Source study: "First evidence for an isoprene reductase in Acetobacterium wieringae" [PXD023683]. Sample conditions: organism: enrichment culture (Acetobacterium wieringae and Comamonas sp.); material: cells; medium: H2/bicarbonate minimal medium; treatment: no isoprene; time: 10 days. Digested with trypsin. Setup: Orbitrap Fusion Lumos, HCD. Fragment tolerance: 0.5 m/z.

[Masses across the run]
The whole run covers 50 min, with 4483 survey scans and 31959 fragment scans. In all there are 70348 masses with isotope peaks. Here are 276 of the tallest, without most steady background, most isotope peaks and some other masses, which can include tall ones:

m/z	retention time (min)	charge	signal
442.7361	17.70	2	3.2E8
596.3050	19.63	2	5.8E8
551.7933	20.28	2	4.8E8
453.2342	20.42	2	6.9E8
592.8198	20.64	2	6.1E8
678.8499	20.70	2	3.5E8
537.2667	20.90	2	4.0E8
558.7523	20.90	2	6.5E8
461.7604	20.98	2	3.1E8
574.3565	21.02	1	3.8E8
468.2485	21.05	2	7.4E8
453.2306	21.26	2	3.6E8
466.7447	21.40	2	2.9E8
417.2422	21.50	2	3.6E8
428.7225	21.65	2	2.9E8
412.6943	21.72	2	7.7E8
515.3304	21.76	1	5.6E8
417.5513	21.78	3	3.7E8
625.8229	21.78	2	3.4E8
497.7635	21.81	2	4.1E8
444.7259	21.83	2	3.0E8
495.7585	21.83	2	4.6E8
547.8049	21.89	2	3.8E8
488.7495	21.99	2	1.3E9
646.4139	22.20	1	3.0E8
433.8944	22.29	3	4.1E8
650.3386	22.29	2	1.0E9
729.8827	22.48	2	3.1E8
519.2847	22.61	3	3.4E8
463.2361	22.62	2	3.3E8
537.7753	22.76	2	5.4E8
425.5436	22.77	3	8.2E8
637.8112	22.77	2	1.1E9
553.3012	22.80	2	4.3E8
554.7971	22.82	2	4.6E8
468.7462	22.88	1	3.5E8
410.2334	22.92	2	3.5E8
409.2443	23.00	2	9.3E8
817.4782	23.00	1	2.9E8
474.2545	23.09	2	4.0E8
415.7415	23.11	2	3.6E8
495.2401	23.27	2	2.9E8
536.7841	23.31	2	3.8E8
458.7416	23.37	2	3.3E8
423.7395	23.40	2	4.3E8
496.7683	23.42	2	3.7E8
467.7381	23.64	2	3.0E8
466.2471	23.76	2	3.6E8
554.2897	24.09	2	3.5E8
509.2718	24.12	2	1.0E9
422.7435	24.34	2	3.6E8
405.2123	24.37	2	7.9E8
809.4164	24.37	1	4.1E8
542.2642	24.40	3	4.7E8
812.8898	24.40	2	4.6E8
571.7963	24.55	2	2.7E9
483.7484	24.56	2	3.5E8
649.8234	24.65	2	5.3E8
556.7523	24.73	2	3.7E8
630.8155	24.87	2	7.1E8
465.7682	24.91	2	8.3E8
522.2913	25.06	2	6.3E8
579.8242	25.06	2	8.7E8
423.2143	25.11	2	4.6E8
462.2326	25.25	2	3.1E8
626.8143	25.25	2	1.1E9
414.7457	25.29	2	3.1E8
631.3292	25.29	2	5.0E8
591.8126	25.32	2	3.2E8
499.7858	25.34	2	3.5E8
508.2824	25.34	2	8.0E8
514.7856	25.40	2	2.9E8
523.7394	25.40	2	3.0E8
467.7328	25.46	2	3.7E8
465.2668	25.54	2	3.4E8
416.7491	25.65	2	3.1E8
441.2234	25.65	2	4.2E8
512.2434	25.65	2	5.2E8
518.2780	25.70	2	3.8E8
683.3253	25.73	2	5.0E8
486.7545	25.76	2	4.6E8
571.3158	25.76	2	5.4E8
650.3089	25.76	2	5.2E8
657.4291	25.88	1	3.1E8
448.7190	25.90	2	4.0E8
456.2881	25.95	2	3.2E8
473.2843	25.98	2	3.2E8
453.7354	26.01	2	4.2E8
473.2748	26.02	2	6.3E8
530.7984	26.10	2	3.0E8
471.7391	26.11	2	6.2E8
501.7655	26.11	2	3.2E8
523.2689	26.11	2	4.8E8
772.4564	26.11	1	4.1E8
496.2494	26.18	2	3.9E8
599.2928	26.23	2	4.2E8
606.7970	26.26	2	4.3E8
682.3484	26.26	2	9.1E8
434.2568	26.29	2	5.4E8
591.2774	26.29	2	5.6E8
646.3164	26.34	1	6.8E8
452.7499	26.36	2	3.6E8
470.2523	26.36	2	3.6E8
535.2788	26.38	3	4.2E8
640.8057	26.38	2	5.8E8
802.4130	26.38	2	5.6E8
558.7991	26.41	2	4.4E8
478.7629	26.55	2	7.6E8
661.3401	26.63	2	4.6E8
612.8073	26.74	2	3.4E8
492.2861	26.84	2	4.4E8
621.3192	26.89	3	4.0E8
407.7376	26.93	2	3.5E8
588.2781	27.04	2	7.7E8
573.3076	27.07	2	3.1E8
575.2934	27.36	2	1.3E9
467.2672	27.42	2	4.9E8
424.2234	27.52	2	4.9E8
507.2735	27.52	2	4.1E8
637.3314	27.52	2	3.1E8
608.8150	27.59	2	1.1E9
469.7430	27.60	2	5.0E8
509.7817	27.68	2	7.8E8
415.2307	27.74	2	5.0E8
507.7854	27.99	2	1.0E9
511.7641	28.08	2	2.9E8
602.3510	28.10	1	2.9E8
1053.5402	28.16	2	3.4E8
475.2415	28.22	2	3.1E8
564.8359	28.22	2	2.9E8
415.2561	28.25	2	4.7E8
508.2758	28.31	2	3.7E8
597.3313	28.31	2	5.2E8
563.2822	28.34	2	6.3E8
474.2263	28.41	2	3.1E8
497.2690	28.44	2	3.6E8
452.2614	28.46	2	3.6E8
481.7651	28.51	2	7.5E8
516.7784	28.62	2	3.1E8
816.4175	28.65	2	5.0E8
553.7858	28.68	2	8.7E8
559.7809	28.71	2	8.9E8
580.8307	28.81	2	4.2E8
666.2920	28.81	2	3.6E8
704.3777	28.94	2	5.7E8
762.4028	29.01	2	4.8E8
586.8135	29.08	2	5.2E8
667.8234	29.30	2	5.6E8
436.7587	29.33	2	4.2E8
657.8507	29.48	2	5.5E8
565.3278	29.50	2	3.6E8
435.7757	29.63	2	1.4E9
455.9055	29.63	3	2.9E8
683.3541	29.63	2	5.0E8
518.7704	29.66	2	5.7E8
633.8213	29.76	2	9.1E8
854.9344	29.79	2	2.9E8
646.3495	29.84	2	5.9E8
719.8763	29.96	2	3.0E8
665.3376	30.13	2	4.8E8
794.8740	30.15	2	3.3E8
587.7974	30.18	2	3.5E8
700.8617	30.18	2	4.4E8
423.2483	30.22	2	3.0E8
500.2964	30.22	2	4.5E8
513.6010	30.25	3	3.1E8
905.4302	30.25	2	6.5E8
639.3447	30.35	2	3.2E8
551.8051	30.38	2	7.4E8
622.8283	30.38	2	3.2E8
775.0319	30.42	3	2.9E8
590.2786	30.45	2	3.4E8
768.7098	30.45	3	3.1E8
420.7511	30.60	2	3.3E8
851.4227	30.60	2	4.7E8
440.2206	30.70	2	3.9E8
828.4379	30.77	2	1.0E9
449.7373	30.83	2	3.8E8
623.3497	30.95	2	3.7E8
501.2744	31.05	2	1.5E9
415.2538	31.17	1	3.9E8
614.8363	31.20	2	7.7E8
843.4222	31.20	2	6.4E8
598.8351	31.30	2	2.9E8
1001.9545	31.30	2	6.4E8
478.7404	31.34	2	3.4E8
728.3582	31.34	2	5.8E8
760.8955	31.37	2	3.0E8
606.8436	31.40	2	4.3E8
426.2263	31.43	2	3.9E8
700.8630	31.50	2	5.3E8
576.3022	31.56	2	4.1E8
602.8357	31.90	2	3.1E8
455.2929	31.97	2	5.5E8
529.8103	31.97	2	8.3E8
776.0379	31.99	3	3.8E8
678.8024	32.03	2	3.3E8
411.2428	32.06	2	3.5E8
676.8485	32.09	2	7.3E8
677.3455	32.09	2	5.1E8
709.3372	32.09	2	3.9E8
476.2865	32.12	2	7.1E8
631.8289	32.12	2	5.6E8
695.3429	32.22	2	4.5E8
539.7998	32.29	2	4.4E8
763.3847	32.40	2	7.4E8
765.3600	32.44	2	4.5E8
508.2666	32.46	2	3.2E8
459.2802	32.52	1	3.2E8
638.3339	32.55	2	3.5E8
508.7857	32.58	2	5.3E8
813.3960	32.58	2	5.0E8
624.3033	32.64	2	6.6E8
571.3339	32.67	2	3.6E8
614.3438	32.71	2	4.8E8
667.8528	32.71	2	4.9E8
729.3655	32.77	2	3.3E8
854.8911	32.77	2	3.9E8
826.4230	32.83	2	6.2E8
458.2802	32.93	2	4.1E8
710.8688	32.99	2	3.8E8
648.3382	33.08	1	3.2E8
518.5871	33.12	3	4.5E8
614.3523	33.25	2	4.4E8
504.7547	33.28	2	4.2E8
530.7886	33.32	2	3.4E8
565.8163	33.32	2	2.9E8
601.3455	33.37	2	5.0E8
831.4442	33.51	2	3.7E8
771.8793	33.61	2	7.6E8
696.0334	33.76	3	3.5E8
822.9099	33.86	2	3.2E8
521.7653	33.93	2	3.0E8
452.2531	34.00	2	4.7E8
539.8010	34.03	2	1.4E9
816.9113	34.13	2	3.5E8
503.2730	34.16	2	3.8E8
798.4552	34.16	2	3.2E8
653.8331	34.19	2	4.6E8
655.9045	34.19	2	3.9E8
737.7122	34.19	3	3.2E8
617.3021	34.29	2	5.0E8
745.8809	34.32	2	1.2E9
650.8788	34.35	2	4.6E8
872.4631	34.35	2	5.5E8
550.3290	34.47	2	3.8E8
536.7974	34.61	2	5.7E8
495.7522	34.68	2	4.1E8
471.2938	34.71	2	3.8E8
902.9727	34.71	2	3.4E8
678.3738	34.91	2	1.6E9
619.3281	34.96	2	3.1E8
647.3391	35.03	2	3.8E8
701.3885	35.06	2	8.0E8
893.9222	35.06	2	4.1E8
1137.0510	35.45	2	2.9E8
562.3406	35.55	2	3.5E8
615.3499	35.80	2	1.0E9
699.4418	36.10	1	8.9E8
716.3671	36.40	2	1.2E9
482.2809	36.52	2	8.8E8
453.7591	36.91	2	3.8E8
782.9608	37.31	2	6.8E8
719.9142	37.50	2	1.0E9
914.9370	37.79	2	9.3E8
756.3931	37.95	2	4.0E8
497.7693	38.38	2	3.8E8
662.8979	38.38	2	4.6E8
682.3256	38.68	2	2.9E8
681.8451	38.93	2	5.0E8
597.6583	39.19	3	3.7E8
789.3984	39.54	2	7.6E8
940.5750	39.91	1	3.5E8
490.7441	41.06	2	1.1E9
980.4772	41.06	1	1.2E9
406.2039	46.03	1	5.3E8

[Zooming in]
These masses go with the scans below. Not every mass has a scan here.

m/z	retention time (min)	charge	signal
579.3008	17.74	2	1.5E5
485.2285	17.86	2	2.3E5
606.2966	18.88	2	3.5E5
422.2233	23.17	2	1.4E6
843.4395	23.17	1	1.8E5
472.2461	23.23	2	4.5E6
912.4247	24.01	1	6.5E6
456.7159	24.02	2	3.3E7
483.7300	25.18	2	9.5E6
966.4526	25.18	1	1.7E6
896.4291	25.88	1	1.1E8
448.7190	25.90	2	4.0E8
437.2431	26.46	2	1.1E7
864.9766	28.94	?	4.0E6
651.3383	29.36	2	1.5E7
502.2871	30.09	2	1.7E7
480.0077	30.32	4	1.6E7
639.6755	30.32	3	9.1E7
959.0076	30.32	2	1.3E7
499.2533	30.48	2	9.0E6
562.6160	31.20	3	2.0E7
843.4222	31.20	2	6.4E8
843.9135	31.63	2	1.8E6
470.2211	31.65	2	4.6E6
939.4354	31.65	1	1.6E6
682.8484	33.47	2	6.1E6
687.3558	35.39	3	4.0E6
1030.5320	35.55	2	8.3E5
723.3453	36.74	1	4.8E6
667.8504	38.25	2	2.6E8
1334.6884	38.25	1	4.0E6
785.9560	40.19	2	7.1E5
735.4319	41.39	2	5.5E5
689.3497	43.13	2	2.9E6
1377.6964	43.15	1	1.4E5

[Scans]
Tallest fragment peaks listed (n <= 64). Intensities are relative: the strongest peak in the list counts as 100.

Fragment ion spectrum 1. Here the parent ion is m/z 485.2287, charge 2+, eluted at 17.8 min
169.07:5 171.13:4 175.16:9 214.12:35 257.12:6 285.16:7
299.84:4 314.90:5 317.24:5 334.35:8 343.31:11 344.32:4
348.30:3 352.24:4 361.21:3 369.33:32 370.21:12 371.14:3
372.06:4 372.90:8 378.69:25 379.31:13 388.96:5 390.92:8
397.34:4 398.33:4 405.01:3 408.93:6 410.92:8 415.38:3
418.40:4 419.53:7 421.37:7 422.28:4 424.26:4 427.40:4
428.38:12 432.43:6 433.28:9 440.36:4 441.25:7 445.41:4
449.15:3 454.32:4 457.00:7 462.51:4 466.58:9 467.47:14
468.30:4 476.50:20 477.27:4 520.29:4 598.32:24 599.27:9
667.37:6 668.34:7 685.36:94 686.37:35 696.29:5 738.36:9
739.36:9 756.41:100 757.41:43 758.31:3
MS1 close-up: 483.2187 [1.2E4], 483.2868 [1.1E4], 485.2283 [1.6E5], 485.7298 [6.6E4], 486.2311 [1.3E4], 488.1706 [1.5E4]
Labelled peaks: 175.16 is y1, 369.33 is y3, 598.32 is y5, 685.36 is y6, 343.31 is y6^2, 756.41 is y7, 378.69 is y7^2, 428.38 is y8^2, 214.12 is b3, 285.16 is b4, 352.24 is y3-NH3, 667.37 is y6-H2O, 668.34 is y6-NH3, 738.36 is y7-H2O, 257.12 is a4, 476.50 is precursor-H2O^2, 599.27 is y5+i, 686.37 is y6+i, 757.41 is y7+i
Proposed peptide: GGVASNDGHR (very high, 99%)

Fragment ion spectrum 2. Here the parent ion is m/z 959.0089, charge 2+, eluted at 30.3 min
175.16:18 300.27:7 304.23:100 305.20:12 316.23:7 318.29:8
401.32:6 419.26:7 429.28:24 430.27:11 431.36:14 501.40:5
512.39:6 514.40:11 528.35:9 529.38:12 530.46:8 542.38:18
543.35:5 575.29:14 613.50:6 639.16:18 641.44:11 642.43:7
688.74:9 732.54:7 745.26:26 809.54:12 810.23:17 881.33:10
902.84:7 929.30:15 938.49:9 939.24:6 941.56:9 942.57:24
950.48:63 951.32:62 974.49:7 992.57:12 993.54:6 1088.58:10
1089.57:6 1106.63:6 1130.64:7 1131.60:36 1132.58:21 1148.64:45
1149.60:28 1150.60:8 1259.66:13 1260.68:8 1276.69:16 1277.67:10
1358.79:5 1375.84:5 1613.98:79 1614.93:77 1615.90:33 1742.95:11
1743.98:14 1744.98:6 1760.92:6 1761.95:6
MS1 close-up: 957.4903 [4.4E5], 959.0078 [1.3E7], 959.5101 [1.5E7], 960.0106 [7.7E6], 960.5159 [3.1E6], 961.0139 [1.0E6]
Labelled peaks: 175.16 is y1, 304.23 is y2, 419.26 is y3, 575.29 is y4, 938.49 is y7, 1148.64 is y9, 1276.69 is y10, 639.16 is y10^2, 1375.84 is y11, 688.74 is y11^2, 745.26 is y12^2, 809.54 is y13^2, 300.27 is b3, 429.28 is b4, 542.38 is b5, 641.44 is b6, 1613.98 is b14, 1742.95 is b15, 1130.64 is y9-H2O, 1131.60 is y9-NH3, 1259.66 is y10-NH3, 1358.79 is y11-NH3, 514.40 is a5, 613.50 is a6, 950.48 is precursor-H2O^2, 543.35 is b5+i, 1132.58 is y9-NH3+i, 1149.60 is y9+i, 1260.68 is y10-NH3+i, 1277.67 is y10+i, 1614.93 is b14+i, 1743.98 is b15+i
Proposed peptide: LGEELVKPIYAERDER (very high, 99%)

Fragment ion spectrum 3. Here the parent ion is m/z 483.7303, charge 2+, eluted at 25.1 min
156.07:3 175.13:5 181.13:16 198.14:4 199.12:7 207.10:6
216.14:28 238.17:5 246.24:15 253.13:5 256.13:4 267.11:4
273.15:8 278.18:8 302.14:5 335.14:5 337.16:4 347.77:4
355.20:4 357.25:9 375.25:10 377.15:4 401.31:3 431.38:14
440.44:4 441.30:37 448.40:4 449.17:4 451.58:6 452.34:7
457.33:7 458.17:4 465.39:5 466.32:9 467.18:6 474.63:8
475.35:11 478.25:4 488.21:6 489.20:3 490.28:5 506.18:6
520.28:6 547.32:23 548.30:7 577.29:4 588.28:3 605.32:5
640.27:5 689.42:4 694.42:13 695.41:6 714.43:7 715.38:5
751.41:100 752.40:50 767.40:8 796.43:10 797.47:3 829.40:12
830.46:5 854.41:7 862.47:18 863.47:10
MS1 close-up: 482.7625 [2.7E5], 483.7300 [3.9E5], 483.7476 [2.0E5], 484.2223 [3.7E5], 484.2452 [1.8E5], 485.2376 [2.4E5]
Labelled peaks: 246.24 is y2, 375.25 is y3, 490.28 is y4, 547.32 is y5, 694.42 is y6, 751.41 is y7, 216.14 is b2, 273.15 is b3, 357.25 is y3-H2O, 862.47 is y8-NH3, 431.38 is y8-H2O^2, 198.14 is b2-H2O, 199.12 is b2-NH3, 256.13 is b3-NH3, 548.30 is y5+i, 695.41 is y6+i, 752.40 is y7+i, 863.47 is y8-NH3+i
Proposed peptide: SQGFGDEVK (very high, 99%)

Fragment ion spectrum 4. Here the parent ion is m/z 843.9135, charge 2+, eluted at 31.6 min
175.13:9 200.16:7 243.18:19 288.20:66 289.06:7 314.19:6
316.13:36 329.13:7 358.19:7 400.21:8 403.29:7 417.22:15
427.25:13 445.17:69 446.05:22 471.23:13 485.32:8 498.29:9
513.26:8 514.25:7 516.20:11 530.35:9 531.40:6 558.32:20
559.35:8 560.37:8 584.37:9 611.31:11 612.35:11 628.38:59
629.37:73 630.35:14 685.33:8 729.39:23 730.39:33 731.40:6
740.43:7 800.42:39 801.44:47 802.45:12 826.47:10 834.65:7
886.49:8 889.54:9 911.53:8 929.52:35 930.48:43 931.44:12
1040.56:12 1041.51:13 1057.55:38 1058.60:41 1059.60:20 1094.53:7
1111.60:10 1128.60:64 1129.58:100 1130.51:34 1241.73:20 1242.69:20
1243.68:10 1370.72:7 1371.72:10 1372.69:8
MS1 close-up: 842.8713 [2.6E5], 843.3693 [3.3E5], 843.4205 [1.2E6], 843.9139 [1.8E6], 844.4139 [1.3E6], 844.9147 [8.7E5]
Labelled peaks: 403.29 is y3, 628.38 is y5, 729.39 is y6, 800.42 is y7, 929.52 is y8, 1058.60 is y9, 1129.58 is y10, 1242.69 is y11, 1371.72 is y12, 316.13 is b3, 445.17 is b4, 558.32 is b5, 629.37 is b6, 513.26 is y4-H2O, 911.53 is y8-H2O, 1040.56 is y9-H2O, 1111.60 is y10-H2O, 427.25 is b4-H2O, 612.35 is b6-NH3, 740.43 is b7-H2O, 417.22 is a4, 530.35 is a5, 175.13 is y1 or a2, 288.20 is y2 or a3, 611.31 is b6-H2O or y5-NH3, 1041.51 is b10-H2O or y9-NH3, 446.05 is b4+i, 559.35 is b5+i, 630.35 is b6+i, 1130.51 is y10+i, 1243.68 is y11+i, 1372.69 is y12+i
Proposed peptide: SDIEIAQ(deam)EATPQDIR (moderate, 70%); else SDIEIAQEATPQ(deam)DIR (very low, 10%); else none of these (very low, 20%)
Localization is not certain.

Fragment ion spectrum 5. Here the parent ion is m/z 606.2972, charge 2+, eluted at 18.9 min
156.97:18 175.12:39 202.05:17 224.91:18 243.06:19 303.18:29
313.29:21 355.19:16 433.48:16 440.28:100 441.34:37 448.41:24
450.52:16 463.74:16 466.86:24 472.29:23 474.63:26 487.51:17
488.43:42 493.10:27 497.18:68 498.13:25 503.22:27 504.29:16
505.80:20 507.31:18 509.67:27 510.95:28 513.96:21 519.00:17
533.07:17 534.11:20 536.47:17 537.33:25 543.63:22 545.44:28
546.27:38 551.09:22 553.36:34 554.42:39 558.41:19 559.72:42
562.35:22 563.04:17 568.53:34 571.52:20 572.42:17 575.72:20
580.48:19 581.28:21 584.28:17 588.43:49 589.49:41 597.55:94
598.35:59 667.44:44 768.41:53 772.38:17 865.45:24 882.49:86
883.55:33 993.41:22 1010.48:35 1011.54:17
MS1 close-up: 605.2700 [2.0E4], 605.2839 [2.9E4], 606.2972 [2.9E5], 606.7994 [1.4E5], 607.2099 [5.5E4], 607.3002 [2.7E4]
Labelled peaks: 175.12 is y1, 303.18 is y2, 440.28 is y3, 553.36 is y4, 667.44 is y5, 768.41 is y6, 882.49 is y7, 1010.48 is y8, 505.80 is y8^2, 563.04 is y9^2, 202.05 is b2, 772.38 is b7, 865.45 is y7-NH3, 597.55 is precursor-H2O^2, 441.34 is y3+i, 883.55 is y7+i, 1011.54 is y8+i
Proposed peptide: SNQNTNIHQR (very high, 99%)

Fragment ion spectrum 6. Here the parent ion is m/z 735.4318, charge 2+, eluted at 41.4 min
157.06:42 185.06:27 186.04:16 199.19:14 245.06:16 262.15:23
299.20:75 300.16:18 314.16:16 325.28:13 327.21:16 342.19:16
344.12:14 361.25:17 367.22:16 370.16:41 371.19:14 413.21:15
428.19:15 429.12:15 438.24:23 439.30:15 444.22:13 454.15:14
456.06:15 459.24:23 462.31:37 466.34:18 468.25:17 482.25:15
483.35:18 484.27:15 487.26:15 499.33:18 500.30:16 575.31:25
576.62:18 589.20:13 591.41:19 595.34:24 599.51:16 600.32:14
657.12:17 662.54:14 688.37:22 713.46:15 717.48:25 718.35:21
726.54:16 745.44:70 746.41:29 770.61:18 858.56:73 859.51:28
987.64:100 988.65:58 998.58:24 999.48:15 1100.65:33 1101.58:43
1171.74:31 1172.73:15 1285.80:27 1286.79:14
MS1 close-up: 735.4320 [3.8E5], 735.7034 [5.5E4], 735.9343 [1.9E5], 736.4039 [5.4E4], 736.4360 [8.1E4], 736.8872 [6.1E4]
Labelled peaks: 262.15 is y2, 361.25 is y3, 462.31 is y4, 575.31 is y5, 688.37 is y6, 745.44 is y7, 858.56 is y8, 987.64 is y9, 1100.65 is y10, 1171.74 is y11, 1285.80 is y12, 185.06 is b2, 299.20 is b3, 370.16 is b4, 483.35 is b5, 444.22 is y4-H2O, 466.34 is b5-NH3, 595.34 is b6-NH3, 157.06 is a2, 342.19 is a4, 726.54 is precursor-H2O^2, 371.19 is b4+i, 746.41 is y7+i, 859.51 is y8+i, 988.65 is y9+i, 1172.73 is y11+i, 1286.79 is y12+i
Proposed peptide: ALNALELGILTVDK (very high, 99%)

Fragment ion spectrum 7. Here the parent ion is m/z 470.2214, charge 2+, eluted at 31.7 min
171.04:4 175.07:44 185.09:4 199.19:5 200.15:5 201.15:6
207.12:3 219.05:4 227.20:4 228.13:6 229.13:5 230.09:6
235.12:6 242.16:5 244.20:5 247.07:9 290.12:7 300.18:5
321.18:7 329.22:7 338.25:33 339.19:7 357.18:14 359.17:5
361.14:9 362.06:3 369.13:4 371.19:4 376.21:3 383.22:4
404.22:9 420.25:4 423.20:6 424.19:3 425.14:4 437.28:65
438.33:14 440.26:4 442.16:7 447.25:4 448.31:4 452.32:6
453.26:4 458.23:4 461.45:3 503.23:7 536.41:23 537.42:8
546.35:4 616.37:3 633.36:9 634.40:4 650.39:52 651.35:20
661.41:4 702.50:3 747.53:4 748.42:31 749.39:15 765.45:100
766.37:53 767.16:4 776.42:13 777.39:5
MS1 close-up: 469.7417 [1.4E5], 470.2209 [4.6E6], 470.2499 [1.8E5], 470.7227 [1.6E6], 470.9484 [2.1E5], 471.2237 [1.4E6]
Labelled peaks: 338.25 is y2, 437.28 is y3, 536.41 is y4, 650.39 is y5, 765.45 is y6, 290.12 is b2, 404.22 is b3, 503.23 is b4, 321.18 is y2-NH3, 420.25 is y3-NH3, 633.36 is y5-NH3, 376.21 is a3, 175.07 is b1 or y1, 748.42 is y6-NH3 or b6-NH3, 438.33 is y3+i, 537.42 is y4+i, 634.40 is y5-NH3+i, 651.35 is y5+i, 766.37 is y6+i
Proposed peptide: (carb)-MDNVVYR (high, 90%)

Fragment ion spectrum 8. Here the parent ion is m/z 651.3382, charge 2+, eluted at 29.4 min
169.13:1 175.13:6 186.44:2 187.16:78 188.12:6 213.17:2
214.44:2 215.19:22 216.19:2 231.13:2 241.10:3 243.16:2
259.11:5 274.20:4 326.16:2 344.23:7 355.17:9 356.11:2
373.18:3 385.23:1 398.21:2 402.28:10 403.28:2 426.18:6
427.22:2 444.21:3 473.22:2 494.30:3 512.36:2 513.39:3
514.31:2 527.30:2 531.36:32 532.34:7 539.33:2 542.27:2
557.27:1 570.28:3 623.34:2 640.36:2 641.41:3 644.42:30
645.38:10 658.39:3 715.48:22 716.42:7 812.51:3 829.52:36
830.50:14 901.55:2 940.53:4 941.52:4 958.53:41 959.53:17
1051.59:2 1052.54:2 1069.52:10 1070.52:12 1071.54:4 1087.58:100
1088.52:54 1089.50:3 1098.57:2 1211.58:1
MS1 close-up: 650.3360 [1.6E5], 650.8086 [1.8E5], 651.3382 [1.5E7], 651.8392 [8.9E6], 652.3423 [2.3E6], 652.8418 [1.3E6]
Labelled peaks: 175.13 is y1, 274.20 is y2, 402.28 is y3, 531.36 is y4, 644.42 is y5, 715.48 is y6, 829.52 is y7, 958.53 is y8, 1087.58 is y9, 215.19 is b2, 344.23 is b3, 473.22 is b4, 658.39 is b6, 513.39 is y4-H2O, 812.51 is y7-NH3, 940.53 is y8-H2O, 1069.52 is y9-H2O, 1070.52 is y9-NH3, 326.16 is b3-H2O, 570.28 is b5-NH3, 640.36 is b6-H2O, 641.41 is b6-NH3, 187.16 is a2, 403.28 is y3+i, 532.34 is y4+i, 645.38 is y5+i, 716.42 is y6+i, 830.50 is y7+i, 959.53 is y8+i, 1071.54 is y9-NH3+i, 1088.52 is y9+i
Proposed peptide: TIEENAIEQVR (very high, 99%)

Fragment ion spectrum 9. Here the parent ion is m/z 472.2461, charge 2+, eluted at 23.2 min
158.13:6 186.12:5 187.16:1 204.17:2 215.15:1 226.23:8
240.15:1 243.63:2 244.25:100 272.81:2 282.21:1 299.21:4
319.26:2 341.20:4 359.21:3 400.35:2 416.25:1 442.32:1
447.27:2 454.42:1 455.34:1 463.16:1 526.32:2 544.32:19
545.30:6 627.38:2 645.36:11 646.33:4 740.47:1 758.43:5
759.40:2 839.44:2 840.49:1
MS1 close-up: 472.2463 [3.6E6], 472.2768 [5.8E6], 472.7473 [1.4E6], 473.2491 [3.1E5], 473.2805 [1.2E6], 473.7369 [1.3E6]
Labelled peaks: 204.17 is y2, 544.32 is y6, 645.36 is y7, 758.43 is y8, 299.21 is b3, 158.13 is a2, 545.30 is y6+i, 646.33 is y7+i, 759.40 is y8+i
Proposed peptide: NALTPGADGK (very high, 99%)

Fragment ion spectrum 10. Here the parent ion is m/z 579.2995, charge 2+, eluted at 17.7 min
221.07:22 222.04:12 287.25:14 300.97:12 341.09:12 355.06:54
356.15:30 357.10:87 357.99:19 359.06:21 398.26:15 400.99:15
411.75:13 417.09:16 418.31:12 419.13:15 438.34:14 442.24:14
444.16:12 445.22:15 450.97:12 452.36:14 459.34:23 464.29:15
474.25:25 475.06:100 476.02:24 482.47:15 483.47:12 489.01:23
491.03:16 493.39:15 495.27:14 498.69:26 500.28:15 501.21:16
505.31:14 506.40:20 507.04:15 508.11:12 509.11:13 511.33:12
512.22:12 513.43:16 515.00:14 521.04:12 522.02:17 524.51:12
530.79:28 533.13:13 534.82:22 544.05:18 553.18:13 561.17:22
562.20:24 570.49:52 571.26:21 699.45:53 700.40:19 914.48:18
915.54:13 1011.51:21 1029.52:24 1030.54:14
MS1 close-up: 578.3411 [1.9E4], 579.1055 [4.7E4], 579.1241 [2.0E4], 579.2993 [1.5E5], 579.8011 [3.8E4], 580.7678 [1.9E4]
Labelled peaks: 474.25 is y4, 699.45 is y6, 400.99 is y7^2, 914.48 is y8, 1029.52 is y9, 459.34 is b4, 1011.51 is b9, 341.09 is b3-NH3, 442.24 is b4-NH3, 570.49 is precursor-H2O^2, 700.40 is y6+i, 915.54 is y8+i, 1030.54 is y9+i
Proposed peptide: KDNTPQQAQK (very high, 99%)

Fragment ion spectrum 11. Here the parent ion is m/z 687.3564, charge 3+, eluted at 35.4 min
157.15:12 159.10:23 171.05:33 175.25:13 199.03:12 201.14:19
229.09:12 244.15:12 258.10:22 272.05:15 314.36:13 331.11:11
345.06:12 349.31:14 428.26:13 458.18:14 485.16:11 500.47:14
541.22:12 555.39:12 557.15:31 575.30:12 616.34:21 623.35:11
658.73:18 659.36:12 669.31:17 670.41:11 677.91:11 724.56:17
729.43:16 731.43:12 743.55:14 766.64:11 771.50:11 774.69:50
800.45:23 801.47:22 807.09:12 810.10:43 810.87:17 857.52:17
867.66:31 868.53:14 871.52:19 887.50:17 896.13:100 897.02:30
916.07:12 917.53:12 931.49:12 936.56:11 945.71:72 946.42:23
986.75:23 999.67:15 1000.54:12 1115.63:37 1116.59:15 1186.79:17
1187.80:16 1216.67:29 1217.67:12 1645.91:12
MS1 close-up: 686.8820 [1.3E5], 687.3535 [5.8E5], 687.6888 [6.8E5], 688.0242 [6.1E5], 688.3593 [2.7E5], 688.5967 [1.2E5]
Labelled peaks: 349.31 is y3, 175.25 is y3^2, 731.43 is y7, 887.50 is y8, 1216.67 is y11, 658.73 is y12^2, 774.69 is y14^2, 810.10 is y15^2, 867.66 is y16^2, 896.13 is y17^2, 945.71 is y18^2, 171.05 is b2, 331.11 is y3-H2O, 616.34 is y6-H2O, 936.56 is y18-H2O^2, 1217.67 is y11+i
Proposed peptide: AVVGDATMVDTLRPAVDAMK (very high, 99%)

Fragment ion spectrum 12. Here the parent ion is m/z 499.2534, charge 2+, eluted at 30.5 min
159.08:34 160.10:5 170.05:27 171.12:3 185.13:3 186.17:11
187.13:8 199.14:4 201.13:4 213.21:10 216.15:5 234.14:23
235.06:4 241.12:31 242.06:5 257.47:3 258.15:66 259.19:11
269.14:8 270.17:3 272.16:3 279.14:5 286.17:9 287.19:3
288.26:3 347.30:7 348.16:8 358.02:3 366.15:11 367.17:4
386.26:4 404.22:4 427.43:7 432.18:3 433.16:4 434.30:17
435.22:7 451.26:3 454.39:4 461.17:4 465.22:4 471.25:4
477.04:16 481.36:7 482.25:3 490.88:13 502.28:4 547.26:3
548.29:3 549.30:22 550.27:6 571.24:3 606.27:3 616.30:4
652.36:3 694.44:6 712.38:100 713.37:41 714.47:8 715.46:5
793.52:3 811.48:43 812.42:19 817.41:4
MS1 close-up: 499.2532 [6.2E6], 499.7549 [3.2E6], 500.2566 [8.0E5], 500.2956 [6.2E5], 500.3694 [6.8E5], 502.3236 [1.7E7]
Labelled peaks: 234.14 is y2, 347.30 is y3, 434.30 is y4, 549.30 is y5, 712.38 is y6, 811.48 is y7, 286.17 is b2, 216.15 is y2-H2O, 694.44 is y6-H2O, 793.52 is y7-H2O, 258.15 is a2, 435.22 is y4+i, 550.27 is y5+i, 713.37 is y6+i, 812.42 is y7+i
Proposed peptide: WVYDSISK (very high, 98%)

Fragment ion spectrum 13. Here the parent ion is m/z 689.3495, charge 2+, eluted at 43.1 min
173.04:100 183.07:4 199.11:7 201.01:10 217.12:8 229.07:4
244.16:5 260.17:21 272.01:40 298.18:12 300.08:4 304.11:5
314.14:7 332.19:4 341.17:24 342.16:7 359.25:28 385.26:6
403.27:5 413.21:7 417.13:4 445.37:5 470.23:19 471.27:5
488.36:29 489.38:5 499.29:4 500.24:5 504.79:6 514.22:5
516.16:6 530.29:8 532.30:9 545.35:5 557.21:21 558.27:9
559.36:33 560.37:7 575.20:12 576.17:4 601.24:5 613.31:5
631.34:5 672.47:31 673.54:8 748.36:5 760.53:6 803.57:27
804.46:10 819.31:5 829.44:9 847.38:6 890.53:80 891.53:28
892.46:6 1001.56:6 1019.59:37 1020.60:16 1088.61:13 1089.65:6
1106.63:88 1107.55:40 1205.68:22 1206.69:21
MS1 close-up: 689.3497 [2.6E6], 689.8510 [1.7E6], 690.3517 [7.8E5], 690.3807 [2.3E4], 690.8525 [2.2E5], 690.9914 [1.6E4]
Labelled peaks: 260.17 is y2, 488.36 is y4, 559.36 is y5, 672.47 is y6, 803.57 is y7, 890.53 is y8, 1019.59 is y9, 1106.63 is y10, 1205.68 is y11, 173.04 is b1, 272.01 is b2, 575.20 is b5, 819.31 is b7, 1088.61 is y10-H2O, 341.17 is b3-H2O, 470.23 is b4-H2O, 557.21 is b5-H2O, 244.16 is a2, 359.25 is y3 or b3, 489.38 is y4+i, 558.27 is b5-H2O+i, 560.37 is y5+i, 576.17 is b5+i, 673.54 is y6+i, 804.46 is y7+i, 891.53 is y8+i, 1020.60 is y9+i, 1107.55 is y10+i
Proposed peptide: (carb)-EVSESMLAEVLK (high, 90%)

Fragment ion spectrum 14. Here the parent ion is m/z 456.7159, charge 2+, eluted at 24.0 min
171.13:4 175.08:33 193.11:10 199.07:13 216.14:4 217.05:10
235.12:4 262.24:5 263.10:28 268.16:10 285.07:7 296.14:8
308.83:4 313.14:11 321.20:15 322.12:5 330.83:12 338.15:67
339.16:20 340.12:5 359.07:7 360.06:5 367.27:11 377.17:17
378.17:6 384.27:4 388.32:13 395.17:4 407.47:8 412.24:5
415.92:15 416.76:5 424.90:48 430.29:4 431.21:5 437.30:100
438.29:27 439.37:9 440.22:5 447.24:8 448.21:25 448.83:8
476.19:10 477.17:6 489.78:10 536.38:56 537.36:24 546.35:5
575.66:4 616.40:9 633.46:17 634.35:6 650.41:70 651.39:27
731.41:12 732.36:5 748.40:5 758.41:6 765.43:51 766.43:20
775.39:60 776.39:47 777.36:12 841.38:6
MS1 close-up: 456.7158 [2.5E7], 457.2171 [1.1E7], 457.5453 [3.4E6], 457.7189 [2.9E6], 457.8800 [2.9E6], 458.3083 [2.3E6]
Against scan 7, the neutral mass is about 27.01 Da lighter. The peaks in common include scan 7's y2, y3, y4, y5 and y6. Shifted by that mass: that scan's b2 to 263.10, b3 to 377.17, b4 to 476.19.
Labelled peaks: 175.08 is y1, 338.15 is y2, 437.30 is y3, 536.38 is y4, 650.41 is y5, 765.43 is y6, 263.10 is b2, 377.17 is b3, 476.19 is b4, 321.20 is y2-NH3, 748.40 is y6-NH3, 359.07 is b3-H2O, 235.12 is a2, 378.17 is b3+i, 438.29 is y3+i, 537.36 is y4+i, 651.39 is y5+i, 766.43 is y6+i
Proposed peptide: M(ox)DNVVYR (very high, 99%)

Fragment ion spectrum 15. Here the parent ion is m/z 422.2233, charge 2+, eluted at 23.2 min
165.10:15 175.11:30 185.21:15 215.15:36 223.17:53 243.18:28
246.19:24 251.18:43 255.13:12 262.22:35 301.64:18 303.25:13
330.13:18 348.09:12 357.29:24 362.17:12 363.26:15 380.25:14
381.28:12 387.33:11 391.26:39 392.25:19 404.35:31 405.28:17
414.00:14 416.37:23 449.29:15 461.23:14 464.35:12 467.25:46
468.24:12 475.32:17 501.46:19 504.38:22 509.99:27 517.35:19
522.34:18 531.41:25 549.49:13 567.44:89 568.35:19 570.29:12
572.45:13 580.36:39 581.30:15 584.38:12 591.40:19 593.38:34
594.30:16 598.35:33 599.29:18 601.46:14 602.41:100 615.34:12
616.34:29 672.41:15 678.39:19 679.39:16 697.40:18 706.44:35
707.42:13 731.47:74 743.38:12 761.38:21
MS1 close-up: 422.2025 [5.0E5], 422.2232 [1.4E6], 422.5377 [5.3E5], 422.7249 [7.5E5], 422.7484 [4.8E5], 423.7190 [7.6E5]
Labelled peaks: 246.19 is y2, 464.35 is y4, 593.38 is y5, 706.44 is y6, 251.18 is b2, 380.25 is b3, 467.25 is b4, 598.35 is b5, 697.40 is b6, 362.17 is b3-H2O, 449.29 is b4-H2O, 223.17 is a2, 468.24 is b4+i, 594.30 is y5+i, 707.42 is y6+i
Proposed peptide: HIESMVK (very high, 99%)

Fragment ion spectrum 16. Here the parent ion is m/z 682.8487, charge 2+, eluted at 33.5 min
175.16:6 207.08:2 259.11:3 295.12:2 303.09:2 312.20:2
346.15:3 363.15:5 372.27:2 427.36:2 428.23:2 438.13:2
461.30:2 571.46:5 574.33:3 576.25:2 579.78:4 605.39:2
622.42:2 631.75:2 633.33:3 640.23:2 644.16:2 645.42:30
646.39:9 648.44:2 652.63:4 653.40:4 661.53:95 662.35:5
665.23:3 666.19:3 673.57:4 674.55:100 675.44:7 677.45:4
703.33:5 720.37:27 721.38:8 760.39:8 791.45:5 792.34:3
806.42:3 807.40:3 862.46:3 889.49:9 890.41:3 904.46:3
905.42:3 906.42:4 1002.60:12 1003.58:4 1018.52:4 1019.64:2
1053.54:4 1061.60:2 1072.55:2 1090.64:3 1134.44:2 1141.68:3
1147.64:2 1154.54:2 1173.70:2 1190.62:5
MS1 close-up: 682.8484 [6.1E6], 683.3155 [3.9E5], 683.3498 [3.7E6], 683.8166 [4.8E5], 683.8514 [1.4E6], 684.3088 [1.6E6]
Labelled peaks: 175.16 is y1, 461.30 is y4, 574.33 is y5, 645.42 is y6, 760.39 is y7, 889.49 is y8, 1002.60 is y9, 207.08 is b1, 363.15 is b2, 605.39 is b4, 720.37 is b5, 791.45 is b6, 904.46 is b7, 1018.52 is b8, 1190.62 is b10, 259.11 is y2-NH3, 1141.68 is y10-NH3, 346.15 is b2-NH3, 703.33 is b5-NH3, 1072.55 is b9-NH3, 1061.60 is a9, 646.39 is y6+i, 721.38 is b5+i, 792.34 is b6+i, 890.41 is y8+i, 1003.58 is y9+i, 1019.64 is b8+i
Proposed peptide: (carb)-YRIEDALNATR (high, 85%); else none of these (very low, 15%)

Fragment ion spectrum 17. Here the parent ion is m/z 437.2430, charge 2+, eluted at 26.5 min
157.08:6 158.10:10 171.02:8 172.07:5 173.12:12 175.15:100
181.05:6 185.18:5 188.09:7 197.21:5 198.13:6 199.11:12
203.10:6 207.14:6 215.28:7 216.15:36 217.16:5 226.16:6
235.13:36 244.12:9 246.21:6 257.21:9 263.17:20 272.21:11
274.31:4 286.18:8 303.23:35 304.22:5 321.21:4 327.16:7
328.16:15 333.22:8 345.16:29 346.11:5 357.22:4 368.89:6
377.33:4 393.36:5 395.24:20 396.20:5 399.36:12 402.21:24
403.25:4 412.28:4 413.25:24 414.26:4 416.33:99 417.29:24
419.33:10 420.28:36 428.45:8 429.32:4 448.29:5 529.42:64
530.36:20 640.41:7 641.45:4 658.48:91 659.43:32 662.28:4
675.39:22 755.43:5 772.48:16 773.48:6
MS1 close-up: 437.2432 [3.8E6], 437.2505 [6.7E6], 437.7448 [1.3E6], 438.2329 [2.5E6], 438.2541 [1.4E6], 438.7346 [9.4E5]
Labelled peaks: 175.15 is y1, 303.23 is y2, 416.33 is y3, 529.42 is y4, 658.48 is y5, 216.15 is b2, 345.16 is b3, 158.10 is y1-NH3, 286.18 is y2-NH3, 399.36 is y3-NH3, 640.41 is y5-H2O, 198.13 is b2-H2O, 199.11 is b2-NH3, 327.16 is b3-H2O, 328.16 is b3-NH3, 188.09 is a2, 417.29 is y3+i, 530.36 is y4+i, 659.43 is y5+i
Proposed peptide: SQELLQR (moderate, 80%); else TNEILGAR (very low, 10%)
Different peptides fit this precursor.

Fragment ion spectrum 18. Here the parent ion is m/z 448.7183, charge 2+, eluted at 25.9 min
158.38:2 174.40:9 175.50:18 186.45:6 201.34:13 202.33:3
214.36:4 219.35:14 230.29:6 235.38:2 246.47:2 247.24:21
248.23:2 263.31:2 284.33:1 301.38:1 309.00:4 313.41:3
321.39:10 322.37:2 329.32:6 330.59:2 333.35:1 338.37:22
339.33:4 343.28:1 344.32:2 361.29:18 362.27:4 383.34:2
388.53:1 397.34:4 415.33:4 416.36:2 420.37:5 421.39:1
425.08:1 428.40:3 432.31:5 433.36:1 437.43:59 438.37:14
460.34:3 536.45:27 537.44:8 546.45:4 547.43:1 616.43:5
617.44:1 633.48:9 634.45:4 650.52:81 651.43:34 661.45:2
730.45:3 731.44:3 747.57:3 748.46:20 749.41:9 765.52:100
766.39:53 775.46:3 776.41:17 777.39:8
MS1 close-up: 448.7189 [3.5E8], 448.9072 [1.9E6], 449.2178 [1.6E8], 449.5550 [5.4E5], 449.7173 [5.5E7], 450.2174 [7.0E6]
Against scan 14, the neutral mass is about 16.00 Da lighter. Shared peaks include scan 14's y2, y3, y4, y5 and y6. Shifted by that mass: that scan's b2 to 247.24, b3 to 361.29, b4 to 460.34.
Labelled peaks: 338.37 is y2, 437.43 is y3, 536.45 is y4, 650.52 is y5, 765.52 is y6, 383.34 is y6^2, 247.24 is b2, 361.29 is b3, 460.34 is b4, 321.39 is y2-NH3, 420.37 is y3-NH3, 633.48 is y5-NH3, 747.57 is y6-H2O, 748.46 is y6-NH3, 219.35 is a2, 432.31 is a4, 362.27 is b3+i, 421.39 is y3-NH3+i, 438.37 is y3+i, 537.44 is y4+i, 634.45 is y5-NH3+i, 651.43 is y5+i, 749.41 is y6-NH3+i, 766.39 is y6+i
Proposed peptide: MDNVVYR (very high, 99%)

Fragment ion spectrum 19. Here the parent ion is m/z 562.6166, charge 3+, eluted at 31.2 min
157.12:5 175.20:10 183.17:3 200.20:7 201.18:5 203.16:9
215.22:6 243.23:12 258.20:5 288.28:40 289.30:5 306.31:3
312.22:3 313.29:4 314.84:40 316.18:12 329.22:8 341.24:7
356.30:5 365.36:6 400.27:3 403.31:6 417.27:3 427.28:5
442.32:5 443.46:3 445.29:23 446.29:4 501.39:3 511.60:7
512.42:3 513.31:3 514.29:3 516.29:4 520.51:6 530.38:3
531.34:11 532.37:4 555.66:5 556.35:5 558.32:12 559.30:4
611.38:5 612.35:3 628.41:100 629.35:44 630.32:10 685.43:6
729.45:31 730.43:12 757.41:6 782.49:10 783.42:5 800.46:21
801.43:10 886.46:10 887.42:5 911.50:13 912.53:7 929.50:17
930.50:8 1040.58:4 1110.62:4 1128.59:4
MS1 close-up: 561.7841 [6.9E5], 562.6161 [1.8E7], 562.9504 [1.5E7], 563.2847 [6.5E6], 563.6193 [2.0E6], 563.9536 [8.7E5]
Labelled peaks: 175.20 is y1, 288.28 is y2, 403.31 is y3, 531.34 is y4, 628.41 is y5, 314.84 is y5^2, 729.45 is y6, 365.36 is y6^2, 800.46 is y7, 929.50 is y8, 1128.59 is y10, 203.16 is b2, 316.18 is b3, 445.29 is b4, 558.32 is b5, 757.41 is b7, 886.46 is b8, 157.12 is y1-H2O, 514.29 is y4-NH3, 782.49 is y7-H2O, 911.50 is y8-H2O, 1110.62 is y10-H2O, 427.28 is b4-H2O, 417.27 is a4, 446.29 is b4+i, 532.37 is y4+i, 559.30 is b5+i, 730.43 is y6+i, 801.43 is y7+i, 887.42 is b8+i, 930.50 is y8+i
Proposed peptide: SDIEIAQEATPQDIR (very high, 99%)

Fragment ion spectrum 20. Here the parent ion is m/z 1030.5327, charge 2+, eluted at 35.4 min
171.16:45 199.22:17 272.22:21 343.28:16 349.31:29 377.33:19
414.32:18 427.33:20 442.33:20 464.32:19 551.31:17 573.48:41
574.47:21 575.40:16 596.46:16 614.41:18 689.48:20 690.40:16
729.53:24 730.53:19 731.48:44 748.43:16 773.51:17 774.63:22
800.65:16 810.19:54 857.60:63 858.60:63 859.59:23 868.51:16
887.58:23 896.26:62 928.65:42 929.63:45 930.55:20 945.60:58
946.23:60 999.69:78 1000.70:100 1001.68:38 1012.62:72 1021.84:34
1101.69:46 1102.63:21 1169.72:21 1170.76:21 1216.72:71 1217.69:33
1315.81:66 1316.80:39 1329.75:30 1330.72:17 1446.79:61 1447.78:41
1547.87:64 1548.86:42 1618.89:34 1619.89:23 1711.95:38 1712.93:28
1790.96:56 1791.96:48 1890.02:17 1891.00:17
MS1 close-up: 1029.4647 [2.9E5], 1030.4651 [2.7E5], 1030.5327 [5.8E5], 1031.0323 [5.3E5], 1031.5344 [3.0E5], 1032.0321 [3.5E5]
Same neutral mass as scan 11, at another charge and at about the same time. Shared peaks include that scan's y3, y7, y8, y11, y14^2, y15^2, y17^2 and y18^2.
Labelled peaks: 349.31 is y3, 464.32 is y4, 731.48 is y7, 887.58 is y8, 1000.70 is y9, 1101.69 is y10, 551.31 is y10^2, 1216.72 is y11, 1315.81 is y12, 1446.79 is y13, 1547.87 is y14, 774.63 is y14^2, 1618.89 is y15, 810.19 is y15^2, 1790.96 is y17, 896.26 is y17^2, 1890.02 is y18, 945.60 is y18^2, 171.16 is b2, 442.33 is b5, 614.41 is b7, 1329.75 is b13, 1711.95 is b17, 596.46 is b7-H2O, 414.32 is a5, 1021.84 is precursor-H2O^2, 1001.68 is y9+i, 1102.63 is y10+i, 1217.69 is y11+i, 1316.80 is y12+i, 1330.72 is b13+i, 1447.78 is y13+i, 1548.86 is y14+i, 1619.89 is y15+i, 1712.93 is b17+i, 1791.96 is y17+i, 1891.00 is y18+i
Proposed peptide: AVVGDATMVDTLRPAVDAMK (very high, 99%)

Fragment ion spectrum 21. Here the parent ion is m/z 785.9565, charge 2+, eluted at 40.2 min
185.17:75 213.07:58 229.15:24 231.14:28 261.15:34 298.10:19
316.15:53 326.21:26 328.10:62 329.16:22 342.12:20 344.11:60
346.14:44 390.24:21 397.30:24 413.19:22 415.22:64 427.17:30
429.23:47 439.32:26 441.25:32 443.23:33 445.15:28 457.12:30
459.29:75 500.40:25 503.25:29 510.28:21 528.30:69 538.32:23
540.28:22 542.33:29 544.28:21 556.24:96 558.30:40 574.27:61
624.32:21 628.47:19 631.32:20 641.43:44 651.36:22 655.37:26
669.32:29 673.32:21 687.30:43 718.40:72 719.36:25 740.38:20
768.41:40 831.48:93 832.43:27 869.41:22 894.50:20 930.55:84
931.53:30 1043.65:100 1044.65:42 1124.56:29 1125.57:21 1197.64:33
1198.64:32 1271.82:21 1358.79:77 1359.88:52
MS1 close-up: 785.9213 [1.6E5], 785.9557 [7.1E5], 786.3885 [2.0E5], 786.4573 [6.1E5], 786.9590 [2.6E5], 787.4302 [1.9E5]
Labelled peaks: 261.15 is y2, 390.24 is y3, 503.25 is y4, 631.32 is y5, 718.40 is y6, 831.48 is y7, 930.55 is y8, 1043.65 is y9, 1271.82 is y11, 1358.79 is y12, 213.07 is b2, 415.22 is b4, 528.30 is b5, 641.43 is b6, 740.38 is b7, 397.30 is b4-H2O, 510.28 is b5-H2O, 185.17 is a2, 500.40 is a5, 719.36 is y6+i, 832.43 is y7+i, 931.53 is y8+i, 1044.65 is y9+i, 1359.88 is y12+i
Proposed peptide: LVSDILVLSQLENK (very high, 99%)

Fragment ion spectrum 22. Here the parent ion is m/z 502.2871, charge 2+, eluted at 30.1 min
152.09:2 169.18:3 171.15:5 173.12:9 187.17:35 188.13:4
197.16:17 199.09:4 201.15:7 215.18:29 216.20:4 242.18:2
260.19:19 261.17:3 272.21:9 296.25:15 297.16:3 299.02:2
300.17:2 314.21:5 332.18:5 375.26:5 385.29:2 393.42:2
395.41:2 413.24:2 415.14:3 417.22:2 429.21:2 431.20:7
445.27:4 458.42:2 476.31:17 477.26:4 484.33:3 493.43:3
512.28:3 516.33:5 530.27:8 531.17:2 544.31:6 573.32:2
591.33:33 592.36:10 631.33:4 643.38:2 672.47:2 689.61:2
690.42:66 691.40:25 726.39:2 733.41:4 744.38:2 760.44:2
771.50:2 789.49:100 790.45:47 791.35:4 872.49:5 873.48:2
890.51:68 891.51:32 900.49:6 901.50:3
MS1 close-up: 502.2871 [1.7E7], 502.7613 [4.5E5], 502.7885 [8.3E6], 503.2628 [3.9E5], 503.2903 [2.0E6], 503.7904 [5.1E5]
Labelled peaks: 260.19 is y2, 375.26 is y3, 476.31 is y4, 591.33 is y5, 690.42 is y6, 789.49 is y7, 890.51 is y8, 215.18 is b2, 314.21 is b3, 413.24 is b4, 744.38 is b7, 242.18 is y2-H2O, 573.32 is y5-H2O, 672.47 is y6-H2O, 771.50 is y7-H2O, 872.49 is y8-H2O, 197.16 is b2-H2O, 296.25 is b3-H2O, 726.39 is b7-H2O, 187.17 is a2, 477.26 is y4+i, 592.36 is y5+i, 691.40 is y6+i, 790.45 is y7+i, 891.51 is y8+i
Proposed peptide: ITVVDTDLK (very high, 99%)

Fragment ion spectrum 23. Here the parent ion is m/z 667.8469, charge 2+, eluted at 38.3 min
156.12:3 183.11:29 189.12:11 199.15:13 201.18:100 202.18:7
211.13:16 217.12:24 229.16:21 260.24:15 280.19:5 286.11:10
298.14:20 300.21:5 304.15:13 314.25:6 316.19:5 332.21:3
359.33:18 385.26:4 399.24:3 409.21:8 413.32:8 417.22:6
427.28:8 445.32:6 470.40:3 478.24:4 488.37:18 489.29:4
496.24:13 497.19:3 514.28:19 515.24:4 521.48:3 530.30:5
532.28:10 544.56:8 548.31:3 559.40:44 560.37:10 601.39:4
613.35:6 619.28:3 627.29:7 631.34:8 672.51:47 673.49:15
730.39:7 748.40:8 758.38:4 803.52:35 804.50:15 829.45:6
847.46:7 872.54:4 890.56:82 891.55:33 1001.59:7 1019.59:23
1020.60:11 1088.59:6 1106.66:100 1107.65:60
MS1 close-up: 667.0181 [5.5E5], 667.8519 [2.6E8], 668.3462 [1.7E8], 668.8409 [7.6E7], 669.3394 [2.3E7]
Against scan 13, this peptide measures about 43.01 Da lighter. Shared peaks include scan 13's y2, y4, y5, y6, y7, y8, y9 and y10. Moved by the same mass: that scan's b2 to 229.16, b5 to 532.28.
Labelled peaks: 260.24 is y2, 359.33 is y3, 488.37 is y4, 559.40 is y5, 672.51 is y6, 803.52 is y7, 890.56 is y8, 1019.59 is y9, 1106.66 is y10, 229.16 is b2, 316.19 is b3, 445.32 is b4, 532.28 is b5, 847.46 is b8, 470.40 is y4-H2O, 872.54 is y8-H2O, 1001.59 is y9-H2O, 1088.59 is y10-H2O, 211.13 is b2-H2O, 298.14 is b3-H2O, 427.28 is b4-H2O, 514.28 is b5-H2O, 758.38 is b7-H2O, 829.45 is b8-H2O, 201.18 is a2, 417.22 is a4, 748.40 is a7, 489.29 is y4+i, 560.37 is y5+i, 673.49 is y6+i, 804.50 is y7+i, 891.55 is y8+i, 1020.60 is y9+i, 1107.65 is y10+i
Proposed peptide: EVSESMLAEVLK (very high, 99%)

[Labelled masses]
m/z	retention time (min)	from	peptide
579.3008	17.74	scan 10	KDNTPQQAQK
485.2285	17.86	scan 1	GGVASNDGHR
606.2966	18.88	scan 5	SNQNTNIHQR
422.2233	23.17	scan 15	HIESMVK
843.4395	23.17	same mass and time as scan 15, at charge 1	HIESMVK
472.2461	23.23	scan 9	NALTPGADGK
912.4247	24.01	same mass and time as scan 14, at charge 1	M(ox)DNVVYR
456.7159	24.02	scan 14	M(ox)DNVVYR
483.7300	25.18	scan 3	SQGFGDEVK
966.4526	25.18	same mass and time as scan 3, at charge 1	SQGFGDEVK
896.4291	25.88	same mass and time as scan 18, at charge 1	MDNVVYR
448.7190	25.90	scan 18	MDNVVYR
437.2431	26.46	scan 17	SQELLQR (uncertain)
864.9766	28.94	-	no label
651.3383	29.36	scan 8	TIEENAIEQVR
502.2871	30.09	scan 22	ITVVDTDLK
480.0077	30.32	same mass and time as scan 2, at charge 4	LGEELVKPIYAERDER
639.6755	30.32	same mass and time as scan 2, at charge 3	LGEELVKPIYAERDER
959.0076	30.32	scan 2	LGEELVKPIYAERDER
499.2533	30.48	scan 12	WVYDSISK
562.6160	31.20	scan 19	SDIEIAQEATPQDIR
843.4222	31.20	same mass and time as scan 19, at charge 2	SDIEIAQEATPQDIR
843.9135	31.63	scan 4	SDIEIAQ(deam)EATPQDIR (uncertain)
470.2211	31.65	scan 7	(carb)-MDNVVYR
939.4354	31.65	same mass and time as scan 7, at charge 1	(carb)-MDNVVYR
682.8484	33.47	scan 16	(carb)-YRIEDALNATR
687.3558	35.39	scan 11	AVVGDATMVDTLRPAVDAMK
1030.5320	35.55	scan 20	AVVGDATMVDTLRPAVDAMK
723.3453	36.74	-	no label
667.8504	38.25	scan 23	EVSESMLAEVLK
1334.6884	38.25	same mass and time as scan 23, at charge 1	EVSESMLAEVLK
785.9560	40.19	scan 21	LVSDILVLSQLENK
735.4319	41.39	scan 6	ALNALELGILTVDK
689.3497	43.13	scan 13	(carb)-EVSESMLAEVLK
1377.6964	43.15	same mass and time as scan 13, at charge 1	(carb)-EVSESMLAEVLK